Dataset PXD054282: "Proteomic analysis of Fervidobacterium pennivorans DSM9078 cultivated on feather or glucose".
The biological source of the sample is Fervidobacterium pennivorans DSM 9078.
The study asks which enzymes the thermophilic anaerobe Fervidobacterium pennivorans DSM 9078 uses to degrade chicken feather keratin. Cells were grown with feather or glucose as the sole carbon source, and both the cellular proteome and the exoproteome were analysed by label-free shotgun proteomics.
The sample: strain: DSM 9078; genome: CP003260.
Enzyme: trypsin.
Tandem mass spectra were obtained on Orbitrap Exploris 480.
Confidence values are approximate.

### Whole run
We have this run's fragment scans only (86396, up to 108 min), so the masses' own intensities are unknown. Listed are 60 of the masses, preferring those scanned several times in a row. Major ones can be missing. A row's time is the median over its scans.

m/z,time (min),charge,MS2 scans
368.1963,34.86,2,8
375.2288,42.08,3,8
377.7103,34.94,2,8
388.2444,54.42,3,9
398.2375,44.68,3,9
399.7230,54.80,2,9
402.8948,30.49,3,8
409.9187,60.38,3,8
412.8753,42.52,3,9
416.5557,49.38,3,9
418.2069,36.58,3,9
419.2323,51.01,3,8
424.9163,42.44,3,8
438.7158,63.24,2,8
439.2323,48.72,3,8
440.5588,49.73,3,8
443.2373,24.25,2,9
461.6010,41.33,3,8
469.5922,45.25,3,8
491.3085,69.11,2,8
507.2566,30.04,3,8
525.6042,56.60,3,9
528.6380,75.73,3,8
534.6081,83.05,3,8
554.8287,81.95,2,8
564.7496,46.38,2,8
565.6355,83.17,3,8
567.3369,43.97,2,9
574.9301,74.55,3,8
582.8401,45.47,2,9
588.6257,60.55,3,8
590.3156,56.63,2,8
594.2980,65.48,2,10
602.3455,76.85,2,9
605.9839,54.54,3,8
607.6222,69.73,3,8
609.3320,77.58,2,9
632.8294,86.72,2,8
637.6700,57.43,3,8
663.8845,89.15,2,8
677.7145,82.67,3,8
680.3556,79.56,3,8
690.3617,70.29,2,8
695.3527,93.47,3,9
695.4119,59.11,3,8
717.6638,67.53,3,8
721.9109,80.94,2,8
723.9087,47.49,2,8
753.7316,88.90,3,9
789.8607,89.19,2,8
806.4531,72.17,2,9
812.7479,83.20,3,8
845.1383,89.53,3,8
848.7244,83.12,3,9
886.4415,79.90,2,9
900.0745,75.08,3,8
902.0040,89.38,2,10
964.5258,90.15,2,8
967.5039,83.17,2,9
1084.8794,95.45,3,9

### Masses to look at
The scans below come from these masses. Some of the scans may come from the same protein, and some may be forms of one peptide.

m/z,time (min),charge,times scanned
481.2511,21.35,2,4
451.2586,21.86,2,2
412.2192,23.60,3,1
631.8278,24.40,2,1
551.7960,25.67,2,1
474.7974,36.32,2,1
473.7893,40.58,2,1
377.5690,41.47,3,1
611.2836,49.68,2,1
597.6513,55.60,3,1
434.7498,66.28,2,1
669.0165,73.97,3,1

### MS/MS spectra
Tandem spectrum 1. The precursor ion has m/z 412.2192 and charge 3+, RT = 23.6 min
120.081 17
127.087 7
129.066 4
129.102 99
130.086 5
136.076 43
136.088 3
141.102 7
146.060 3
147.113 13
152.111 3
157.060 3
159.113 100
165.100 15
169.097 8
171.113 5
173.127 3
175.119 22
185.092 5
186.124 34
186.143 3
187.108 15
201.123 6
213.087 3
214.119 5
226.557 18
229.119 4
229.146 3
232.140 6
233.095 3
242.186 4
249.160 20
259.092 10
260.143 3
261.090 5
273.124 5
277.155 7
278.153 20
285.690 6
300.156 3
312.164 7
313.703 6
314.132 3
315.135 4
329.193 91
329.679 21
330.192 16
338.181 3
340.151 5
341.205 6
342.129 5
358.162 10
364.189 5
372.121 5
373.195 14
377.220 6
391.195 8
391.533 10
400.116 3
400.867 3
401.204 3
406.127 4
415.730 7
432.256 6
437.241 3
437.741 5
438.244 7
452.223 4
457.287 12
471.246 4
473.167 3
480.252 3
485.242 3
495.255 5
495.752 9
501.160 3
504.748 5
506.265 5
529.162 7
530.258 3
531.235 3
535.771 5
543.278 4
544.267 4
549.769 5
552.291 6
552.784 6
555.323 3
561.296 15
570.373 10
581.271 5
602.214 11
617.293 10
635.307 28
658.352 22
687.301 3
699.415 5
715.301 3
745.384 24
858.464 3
Ions assigned: 129.102 -> y_1-H2O, 136.076 -> imm. Y, 186.124 -> a_2, 745.384 -> y_6, 658.352 -> y_5, 329.679 -> y_5^2, 561.296 -> y_4, 373.195 -> y_6^2, 147.113 -> y_1, 432.256 -> y_3, 552.291 -> y_9-NH3^2, 535.771 -> b_9-H2O^2, 214.119 -> b_2, 364.189 -> y_6-H2O^2, 130.086 -> y_1-NH3, 544.267 -> y_4-NH3, 858.464 -> y_7, 314.132 -> SPE internal, 152.111 -> y_2^2
Assignment: NVYLSPEERK
Match confidence: firm, 99%
Protein: Pantothenate synthetase (panC, H9UED8)
Likely co-fragmented peptide: M[Oxidation]EEMELKPGR (3+, m/z 412.53): 175.119 -> y_1, 232.140 -> y_2, 329.193 -> y_3, 406.127 -> b_3, 457.287 -> y_4, 570.373 -> y_5, 699.415 -> y_6

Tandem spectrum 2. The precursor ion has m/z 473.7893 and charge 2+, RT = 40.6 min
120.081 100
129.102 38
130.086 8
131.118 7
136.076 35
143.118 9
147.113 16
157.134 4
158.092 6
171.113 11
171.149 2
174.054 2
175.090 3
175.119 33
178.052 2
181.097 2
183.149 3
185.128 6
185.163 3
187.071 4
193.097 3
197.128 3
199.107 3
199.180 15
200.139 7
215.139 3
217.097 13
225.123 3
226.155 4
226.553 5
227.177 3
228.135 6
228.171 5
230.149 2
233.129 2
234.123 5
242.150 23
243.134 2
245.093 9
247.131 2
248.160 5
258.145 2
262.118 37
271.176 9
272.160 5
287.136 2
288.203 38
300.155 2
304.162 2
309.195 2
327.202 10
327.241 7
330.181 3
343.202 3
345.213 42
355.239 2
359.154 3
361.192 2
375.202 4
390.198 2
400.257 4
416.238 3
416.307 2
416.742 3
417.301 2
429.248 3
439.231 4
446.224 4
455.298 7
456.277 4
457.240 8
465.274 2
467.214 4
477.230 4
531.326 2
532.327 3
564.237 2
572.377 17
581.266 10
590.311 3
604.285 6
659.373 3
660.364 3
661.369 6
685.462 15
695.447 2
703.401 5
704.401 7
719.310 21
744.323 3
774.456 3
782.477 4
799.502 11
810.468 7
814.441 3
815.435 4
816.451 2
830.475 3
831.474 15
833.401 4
Ions assigned: 120.081 -> imm. F, 345.213 -> y_3, 129.102 -> y_1-H2O, 262.118 -> b_2, 572.377 -> y_5, 147.113 -> y_1, 685.462 -> y_6, 799.502 -> y_7, 327.202 -> y_3-H2O, 245.093 -> b_2-NH3, 457.240 -> b_4-NH3, 130.086 -> y_1-NH3, 455.298 -> y_4-H2O, 234.123 -> a_2, 248.160 -> y_2, 375.202 -> b_3, 782.477 -> y_7-NH3, 400.257 -> y_7^2, 456.277 -> y_4-NH3, 230.149 -> y_2-H2O, 465.274 -> p-NH3^2
Assignment: FNIVKPTK
Match confidence: firm, 99%
Protein: Pantothenate synthetase (panC, H9UED8)

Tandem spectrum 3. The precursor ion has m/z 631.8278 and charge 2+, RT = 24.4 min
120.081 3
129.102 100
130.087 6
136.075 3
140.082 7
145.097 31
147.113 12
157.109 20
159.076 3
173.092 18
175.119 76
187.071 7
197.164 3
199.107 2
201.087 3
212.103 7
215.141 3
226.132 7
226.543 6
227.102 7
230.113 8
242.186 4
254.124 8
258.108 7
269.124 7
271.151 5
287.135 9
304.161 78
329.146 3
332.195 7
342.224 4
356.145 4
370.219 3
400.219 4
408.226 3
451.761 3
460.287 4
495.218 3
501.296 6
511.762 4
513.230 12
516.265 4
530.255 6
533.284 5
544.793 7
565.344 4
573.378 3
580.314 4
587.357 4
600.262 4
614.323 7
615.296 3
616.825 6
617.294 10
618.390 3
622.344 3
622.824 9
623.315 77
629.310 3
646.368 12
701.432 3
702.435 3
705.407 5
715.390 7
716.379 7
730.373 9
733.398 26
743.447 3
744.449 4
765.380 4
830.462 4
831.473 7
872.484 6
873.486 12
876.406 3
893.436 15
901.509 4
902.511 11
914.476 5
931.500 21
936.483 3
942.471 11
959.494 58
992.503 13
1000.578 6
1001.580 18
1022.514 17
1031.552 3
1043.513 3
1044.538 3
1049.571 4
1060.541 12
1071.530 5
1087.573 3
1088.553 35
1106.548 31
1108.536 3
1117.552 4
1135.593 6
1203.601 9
Ions assigned: 304.161 -> y_2, 623.315 -> p-NH3^2, 175.119 -> y_1, 959.494 -> b_8, 1106.548 -> y_9, 733.398 -> b_6, 931.500 -> a_8, 157.109 -> y_1-H2O, 893.436 -> y_7, 992.503 -> y_8, 513.230 -> y_4-NH3, 646.368 -> b_5, 942.471 -> b_8-NH3, 617.294 -> y_5, 622.824 -> p-H2O^2, 287.135 -> y_2-NH3, 730.373 -> y_6, 254.124 -> b_2-NH3, 715.390 -> b_6-H2O, 716.379 -> b_6-NH3, 227.102 -> PE internal, 530.255 -> y_4, 533.284 -> b_4, 271.151 -> b_2, 705.407 -> a_6, 356.145 -> PEE internal, 600.262 -> y_5-NH3, 342.224 -> a_3, 876.406 -> y_7-NH3, 370.219 -> b_3, 136.075 -> imm. Y, 199.107 -> PE-CO internal
Assignment: RNVYLSPEER
Match confidence: firm, 99%
Protein: Pantothenate synthetase (panC, H9UED8)

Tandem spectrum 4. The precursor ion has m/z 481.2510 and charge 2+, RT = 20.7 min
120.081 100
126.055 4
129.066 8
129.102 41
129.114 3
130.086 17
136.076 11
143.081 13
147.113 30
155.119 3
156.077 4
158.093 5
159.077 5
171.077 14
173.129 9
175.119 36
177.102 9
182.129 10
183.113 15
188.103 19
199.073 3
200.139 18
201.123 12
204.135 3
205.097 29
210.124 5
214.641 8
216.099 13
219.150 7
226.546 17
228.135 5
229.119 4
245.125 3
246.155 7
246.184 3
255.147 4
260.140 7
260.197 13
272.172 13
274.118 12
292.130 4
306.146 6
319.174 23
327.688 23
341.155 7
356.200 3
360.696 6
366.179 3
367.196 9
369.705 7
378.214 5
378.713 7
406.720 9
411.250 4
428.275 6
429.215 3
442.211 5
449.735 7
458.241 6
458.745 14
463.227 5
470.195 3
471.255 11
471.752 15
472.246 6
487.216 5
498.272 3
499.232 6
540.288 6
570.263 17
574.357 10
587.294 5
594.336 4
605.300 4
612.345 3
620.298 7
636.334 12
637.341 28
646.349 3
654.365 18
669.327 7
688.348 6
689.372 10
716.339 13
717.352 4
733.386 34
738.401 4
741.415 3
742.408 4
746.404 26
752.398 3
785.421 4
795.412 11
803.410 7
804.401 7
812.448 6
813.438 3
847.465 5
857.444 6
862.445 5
Ions assigned: 129.102 -> y_1-H2O, 147.113 -> y_1, 746.404 -> y_7, 188.103 -> a_2, 130.086 -> y_1-NH3, 216.099 -> b_2, 260.197 -> y_2, 574.357 -> y_5, 472.246 -> p-H2O^2, 245.125 -> a_3, 199.073 -> b_2-NH3
Assignment: NTGDTNVLK
Match confidence: good, 90%
Protein: Arabinose efflux permease family protein (Ferpe_0226, H9UA34)

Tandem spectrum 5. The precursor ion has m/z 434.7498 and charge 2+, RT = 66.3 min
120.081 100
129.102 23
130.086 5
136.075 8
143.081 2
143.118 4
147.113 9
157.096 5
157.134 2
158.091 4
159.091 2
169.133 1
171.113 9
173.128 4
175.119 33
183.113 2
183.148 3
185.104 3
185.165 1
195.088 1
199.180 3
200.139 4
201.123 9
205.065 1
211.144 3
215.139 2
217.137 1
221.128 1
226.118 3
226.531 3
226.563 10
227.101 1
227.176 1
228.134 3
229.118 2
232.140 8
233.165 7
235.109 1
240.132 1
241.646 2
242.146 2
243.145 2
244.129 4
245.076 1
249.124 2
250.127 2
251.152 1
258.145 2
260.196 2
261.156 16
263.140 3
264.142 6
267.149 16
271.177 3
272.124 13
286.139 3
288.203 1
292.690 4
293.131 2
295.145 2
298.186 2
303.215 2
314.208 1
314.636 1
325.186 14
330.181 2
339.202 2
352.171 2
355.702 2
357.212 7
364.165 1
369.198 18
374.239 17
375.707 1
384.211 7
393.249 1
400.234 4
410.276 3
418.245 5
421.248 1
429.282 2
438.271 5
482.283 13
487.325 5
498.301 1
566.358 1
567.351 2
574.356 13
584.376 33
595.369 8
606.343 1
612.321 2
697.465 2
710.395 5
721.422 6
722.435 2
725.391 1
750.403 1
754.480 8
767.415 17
Ions assigned: 120.081 -> imm. F, 129.102 -> y_1-H2O, 374.239 -> y_3, 267.149 -> a_2, 261.156 -> y_2, 574.356 -> y_5, 147.113 -> y_1, 357.212 -> y_3-NH3, 721.422 -> y_6, 130.086 -> y_1-NH3, 487.325 -> y_4, 244.129 -> y_2-NH3, 295.145 -> b_2, 243.145 -> y_2-H2O, 364.165 -> b_3-H2O, 314.208 -> SIL internal
Assignment: FFSILNK
Match confidence: good, 95%
Protein: Arabinose efflux permease family protein (Ferpe_0226, H9UA34)

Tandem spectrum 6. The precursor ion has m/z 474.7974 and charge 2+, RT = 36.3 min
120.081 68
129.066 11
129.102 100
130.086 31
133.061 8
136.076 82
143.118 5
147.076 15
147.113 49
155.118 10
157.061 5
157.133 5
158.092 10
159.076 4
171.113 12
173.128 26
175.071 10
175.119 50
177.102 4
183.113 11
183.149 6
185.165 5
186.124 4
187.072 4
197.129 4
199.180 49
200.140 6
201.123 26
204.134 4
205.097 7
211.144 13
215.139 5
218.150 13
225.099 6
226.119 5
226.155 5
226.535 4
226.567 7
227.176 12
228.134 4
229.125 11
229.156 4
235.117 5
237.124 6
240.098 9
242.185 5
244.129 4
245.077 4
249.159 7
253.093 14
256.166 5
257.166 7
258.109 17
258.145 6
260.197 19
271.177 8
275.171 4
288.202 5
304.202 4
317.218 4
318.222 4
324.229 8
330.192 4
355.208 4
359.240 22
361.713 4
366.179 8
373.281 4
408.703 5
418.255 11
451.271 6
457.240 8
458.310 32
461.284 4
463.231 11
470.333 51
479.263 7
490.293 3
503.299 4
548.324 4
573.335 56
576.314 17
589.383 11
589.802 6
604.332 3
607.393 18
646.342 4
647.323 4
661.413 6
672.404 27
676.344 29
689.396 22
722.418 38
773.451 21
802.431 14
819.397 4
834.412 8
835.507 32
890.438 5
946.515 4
Ions assigned: 129.102 -> y_1-H2O, 470.333 -> y_4, 199.180 -> a_2, 147.113 -> y_1, 722.418 -> y_6, 835.507 -> y_7, 130.086 -> y_1-NH3, 689.396 -> b_6, 260.197 -> y_2, 607.393 -> y_5, 576.314 -> b_5, 227.176 -> b_2, 463.231 -> LDHP internal, 418.255 -> y_7^2, 366.179 -> LDH internal, 324.229 -> PLL internal, 479.263 -> b_4, 242.185 -> y_2-H2O, 304.202 -> y_5^2, 373.281 -> y_3, 361.713 -> y_6^2, 461.284 -> HPLL internal
Assignment: ILDHPLLK
Match confidence: firm, 99%
Protein: Pantothenate synthetase (panC, H9UED8)

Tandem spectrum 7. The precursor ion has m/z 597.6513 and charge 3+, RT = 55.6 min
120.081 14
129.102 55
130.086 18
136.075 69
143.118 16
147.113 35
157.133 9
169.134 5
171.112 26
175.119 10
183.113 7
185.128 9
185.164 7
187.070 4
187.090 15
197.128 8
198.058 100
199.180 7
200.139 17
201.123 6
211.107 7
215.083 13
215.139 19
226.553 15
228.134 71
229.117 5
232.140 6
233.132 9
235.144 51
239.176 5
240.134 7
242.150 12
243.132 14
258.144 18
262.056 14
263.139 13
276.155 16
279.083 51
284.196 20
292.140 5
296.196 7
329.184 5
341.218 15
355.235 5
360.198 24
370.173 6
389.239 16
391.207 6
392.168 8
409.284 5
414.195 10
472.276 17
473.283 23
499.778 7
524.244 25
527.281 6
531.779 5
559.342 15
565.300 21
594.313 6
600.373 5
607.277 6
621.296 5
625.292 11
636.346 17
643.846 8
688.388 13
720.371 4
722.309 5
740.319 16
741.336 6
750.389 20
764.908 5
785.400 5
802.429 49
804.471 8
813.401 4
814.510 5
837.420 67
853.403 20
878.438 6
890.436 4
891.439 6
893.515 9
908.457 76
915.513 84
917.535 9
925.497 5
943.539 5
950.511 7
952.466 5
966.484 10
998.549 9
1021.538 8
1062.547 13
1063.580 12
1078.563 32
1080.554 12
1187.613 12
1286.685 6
Ions assigned: 136.075 -> imm. Y, 129.102 -> y_1-H2O, 235.144 -> a_2, 147.113 -> y_1, 130.086 -> y_1-NH3, 258.144 -> y_2-H2O, 472.276 -> y_4, 276.155 -> y_2, 263.139 -> b_2, 1187.613 -> y_10, 643.846 -> y_11^2, 1286.685 -> y_11, 594.313 -> y_10^2, 943.539 -> y_8, 600.373 -> y_5, 764.908 -> y_13^2, 814.510 -> y_7
Assignment: YVEIVDEETLKPVEK
Match confidence: good, 95%
Protein: Pantothenate synthetase (panC, H9UED8)

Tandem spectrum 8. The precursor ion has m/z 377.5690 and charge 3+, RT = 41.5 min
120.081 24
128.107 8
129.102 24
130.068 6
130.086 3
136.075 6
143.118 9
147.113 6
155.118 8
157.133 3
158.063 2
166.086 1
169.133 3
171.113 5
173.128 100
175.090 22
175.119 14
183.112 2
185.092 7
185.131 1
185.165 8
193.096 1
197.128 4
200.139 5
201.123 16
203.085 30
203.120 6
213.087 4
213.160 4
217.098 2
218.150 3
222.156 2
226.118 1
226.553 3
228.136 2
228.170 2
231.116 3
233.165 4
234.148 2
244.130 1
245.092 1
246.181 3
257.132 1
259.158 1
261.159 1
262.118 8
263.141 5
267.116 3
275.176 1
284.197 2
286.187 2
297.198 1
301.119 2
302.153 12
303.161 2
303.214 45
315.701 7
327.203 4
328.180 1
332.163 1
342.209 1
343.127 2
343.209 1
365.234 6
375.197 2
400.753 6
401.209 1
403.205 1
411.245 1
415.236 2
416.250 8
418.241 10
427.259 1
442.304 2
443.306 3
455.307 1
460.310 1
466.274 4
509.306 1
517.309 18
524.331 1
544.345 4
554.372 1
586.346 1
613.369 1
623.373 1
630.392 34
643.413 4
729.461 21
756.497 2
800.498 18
Ions assigned: 120.081 -> imm. F, 201.123 -> y_2-NH3, 416.250 -> y_4, 200.139 -> y_2-H2O, 233.165 -> a_2, 643.413 -> y_6, 544.345 -> y_5, 218.150 -> y_2, 756.497 -> y_7, 509.306 -> y_9^2, 427.259 -> y_8-NH3^2, 261.159 -> b_2
Assignment: LFNIVKPTKA
Match confidence: good, 90%
Protein: Pantothenate synthetase (panC, H9UED8)

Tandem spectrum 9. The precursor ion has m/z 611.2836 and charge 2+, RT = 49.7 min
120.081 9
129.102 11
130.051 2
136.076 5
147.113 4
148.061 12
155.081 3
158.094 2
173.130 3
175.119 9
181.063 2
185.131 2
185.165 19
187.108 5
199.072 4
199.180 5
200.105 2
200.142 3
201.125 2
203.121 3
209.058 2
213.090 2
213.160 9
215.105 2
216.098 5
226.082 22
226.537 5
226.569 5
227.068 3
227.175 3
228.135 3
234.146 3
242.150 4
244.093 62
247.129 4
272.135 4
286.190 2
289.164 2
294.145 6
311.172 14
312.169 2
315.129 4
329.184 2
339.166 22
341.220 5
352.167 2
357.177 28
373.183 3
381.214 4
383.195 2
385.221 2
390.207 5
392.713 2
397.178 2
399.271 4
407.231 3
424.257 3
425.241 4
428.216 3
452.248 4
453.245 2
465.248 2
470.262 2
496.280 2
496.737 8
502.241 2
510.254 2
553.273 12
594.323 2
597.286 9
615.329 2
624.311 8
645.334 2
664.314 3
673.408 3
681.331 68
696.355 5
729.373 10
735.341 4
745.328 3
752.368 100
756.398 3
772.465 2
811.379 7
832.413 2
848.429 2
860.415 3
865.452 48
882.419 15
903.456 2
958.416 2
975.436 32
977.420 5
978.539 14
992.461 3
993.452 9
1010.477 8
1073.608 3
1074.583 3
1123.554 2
Ions assigned: 975.436 -> b_8, 148.061 -> y_1, 729.373 -> b_6, 247.129 -> y_2, 860.415 -> b_7, 203.121 -> a_2, 130.051 -> y_1-H2O, 615.329 -> b_5, 832.413 -> a_7, 958.416 -> b_8-NH3, 502.241 -> b_4
Assignment: MVRDLNMDVE
Match confidence: good, 85%
Protein: Pantothenate synthetase (panC, H9UED8)

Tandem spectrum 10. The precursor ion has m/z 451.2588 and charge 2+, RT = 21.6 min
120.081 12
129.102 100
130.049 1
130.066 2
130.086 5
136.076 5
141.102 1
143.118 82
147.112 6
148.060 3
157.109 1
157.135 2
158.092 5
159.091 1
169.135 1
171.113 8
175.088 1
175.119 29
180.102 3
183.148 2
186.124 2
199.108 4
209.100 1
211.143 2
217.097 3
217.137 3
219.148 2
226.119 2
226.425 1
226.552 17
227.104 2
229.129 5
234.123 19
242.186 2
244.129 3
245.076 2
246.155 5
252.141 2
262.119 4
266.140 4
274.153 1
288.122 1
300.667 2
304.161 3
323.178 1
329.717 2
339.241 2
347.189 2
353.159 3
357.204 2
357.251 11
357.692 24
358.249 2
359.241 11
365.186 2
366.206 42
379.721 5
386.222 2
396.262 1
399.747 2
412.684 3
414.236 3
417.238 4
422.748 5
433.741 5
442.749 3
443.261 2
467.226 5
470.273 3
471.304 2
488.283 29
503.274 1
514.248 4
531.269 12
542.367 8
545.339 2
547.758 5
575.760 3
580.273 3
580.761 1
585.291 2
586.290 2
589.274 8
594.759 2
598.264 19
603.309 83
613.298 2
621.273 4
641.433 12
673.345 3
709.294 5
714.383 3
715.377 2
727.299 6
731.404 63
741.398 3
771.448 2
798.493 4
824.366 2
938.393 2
Ions assigned: nothing assigned
Assignment: no reliable match

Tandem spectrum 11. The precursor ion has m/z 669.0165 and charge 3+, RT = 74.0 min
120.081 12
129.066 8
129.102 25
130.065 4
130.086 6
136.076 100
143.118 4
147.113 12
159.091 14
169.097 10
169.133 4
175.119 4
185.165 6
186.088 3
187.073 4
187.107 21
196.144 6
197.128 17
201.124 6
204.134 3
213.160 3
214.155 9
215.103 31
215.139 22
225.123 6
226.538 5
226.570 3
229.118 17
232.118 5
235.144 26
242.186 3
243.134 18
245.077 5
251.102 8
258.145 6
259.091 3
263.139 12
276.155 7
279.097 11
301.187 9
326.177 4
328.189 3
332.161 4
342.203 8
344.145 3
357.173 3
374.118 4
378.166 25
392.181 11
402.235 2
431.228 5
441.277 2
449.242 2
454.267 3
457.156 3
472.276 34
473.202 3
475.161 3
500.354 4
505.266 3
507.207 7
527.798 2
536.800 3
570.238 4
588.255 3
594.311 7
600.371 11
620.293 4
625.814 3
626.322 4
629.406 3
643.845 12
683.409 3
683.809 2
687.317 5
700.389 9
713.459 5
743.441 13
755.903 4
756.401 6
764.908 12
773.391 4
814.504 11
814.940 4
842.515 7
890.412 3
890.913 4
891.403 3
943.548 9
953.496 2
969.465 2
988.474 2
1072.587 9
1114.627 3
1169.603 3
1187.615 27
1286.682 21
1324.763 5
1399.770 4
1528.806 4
Compared with scan 7, the neutral mass is about 214.10 Da heavier. The peaks in common include that scan's y_5, y_7, y_8, y_10, y_10^2, y_11, y_11^2 and y_13^2.
Ions assigned: 136.076 -> imm. Y, 472.276 -> y_4, 215.103 -> b_2, 1187.615 -> y_10, 235.144 -> YV-CO internal, 378.166 -> b_3, 129.102 -> y_1-H2O, 215.139 -> TL internal, 187.107 -> a_2, 1286.682 -> y_11, 197.128 -> PV internal, 229.118 -> VE internal, 147.113 -> y_1, 263.139 -> YV internal, 643.845 -> y_11^2, 764.908 -> y_13^2, 600.371 -> y_5, 279.097 -> DY internal, 814.504 -> y_7, 392.181 -> YVE internal, 943.548 -> y_8, 1072.587 -> y_9, 700.389 -> y_12^2, 251.102 -> DY-CO internal, 342.203 -> VEI internal, 507.207 -> DYVE internal, 276.155 -> y_2, 594.311 -> y_10^2, 130.086 -> y_1-NH3, 185.165 -> IV-CO internal, 756.401 -> y_13-NH3^2, 258.145 -> y_2-H2O, 201.124 -> VE-CO internal, 245.077 -> DE internal, 713.459 -> y_6, 1399.770 -> y_12, 755.903 -> y_13-H2O^2, 1528.806 -> y_13, 169.133 -> PV-CO internal, 374.118 -> DEE internal, 213.160 -> IV internal, 536.800 -> y_9^2, 454.267 -> y_4-H2O, 259.091 -> EE internal, 344.145 -> VDE internal, 505.266 -> YVEI internal, 242.186 -> LK internal, 328.189 -> IVD internal, 1169.603 -> y_10-H2O, 953.496 -> y_16^2
Assignment: VDYVEIVDEETLKPVEK
Match confidence: firm, 99%
Protein: Pantothenate synthetase (panC, H9UED8)
Likely co-fragmented peptide: LENVKVPLSGQVNELLVR (3+, m/z 669.72): 175.119 -> y_1, 243.134 -> b_2, 500.354 -> y_4, 683.409 -> b_6, 743.441 -> y_6, 1114.627 -> y_10, 1324.763 -> y_12

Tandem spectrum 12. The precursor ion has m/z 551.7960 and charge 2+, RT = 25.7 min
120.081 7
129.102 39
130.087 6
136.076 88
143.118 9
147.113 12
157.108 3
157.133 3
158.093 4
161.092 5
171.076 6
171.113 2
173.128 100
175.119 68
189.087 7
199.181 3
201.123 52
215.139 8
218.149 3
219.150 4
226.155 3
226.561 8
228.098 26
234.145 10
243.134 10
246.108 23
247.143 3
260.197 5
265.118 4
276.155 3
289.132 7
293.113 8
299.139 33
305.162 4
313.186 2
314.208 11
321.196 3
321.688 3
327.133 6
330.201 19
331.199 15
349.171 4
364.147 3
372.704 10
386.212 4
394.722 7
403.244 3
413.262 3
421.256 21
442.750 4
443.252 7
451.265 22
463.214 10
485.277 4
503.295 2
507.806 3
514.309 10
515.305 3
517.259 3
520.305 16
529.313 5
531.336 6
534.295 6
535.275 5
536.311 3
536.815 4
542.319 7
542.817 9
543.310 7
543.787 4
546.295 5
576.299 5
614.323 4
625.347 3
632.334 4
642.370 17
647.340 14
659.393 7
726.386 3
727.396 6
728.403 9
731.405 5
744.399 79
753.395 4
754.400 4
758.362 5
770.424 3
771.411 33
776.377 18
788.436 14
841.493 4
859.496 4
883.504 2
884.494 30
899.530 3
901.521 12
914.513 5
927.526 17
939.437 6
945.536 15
Ions assigned: 744.399 -> y_7, 175.119 -> y_1, 228.098 -> b_3-H2O, 246.108 -> b_3, 647.340 -> y_6, 372.704 -> y_7^2, 189.087 -> b_2, 171.076 -> b_2-H2O, 161.092 -> a_2, 546.295 -> y_5, 158.093 -> y_1-NH3, 157.108 -> y_1-H2O, 726.386 -> y_7-H2O
Assignment: TSGIPTSQVGR
Match confidence: good, 90%
Protein: Arabinose efflux permease family protein (Ferpe_0226, H9UA34)

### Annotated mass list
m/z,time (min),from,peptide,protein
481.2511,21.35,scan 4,NTGDTNVLK,Arabinose efflux permease family protein (H9UA34)
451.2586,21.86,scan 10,unassigned,-
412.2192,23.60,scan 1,NVYLSPEERK,panC
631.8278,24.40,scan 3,RNVYLSPEER,panC
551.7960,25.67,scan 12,TSGIPTSQVGR,Arabinose efflux permease family protein (H9UA34)
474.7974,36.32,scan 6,ILDHPLLK,panC
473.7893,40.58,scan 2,FNIVKPTK,panC
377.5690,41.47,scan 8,LFNIVKPTKA,panC
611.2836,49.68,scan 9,MVRDLNMDVE,panC
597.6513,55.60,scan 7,YVEIVDEETLKPVEK,panC
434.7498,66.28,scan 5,FFSILNK,Arabinose efflux permease family protein (H9UA34)
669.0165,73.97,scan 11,VDYVEIVDEETLKPVEK,panC

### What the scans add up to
- Scans 1, 2, 3, 6, 7, 8, 9 and 11: 8 peptides of Pantothenate synthetase (panC, H9UED8). These scans cover residues 135-144, 160-169, 187-197 and 230-254 of its 280 residues.
- Scans 4, 5 and 12: 3 peptides of Arabinose efflux permease family protein (Ferpe_0226, H9UA34). These scans cover residues 41-51 and 197-212 of its 401 residues.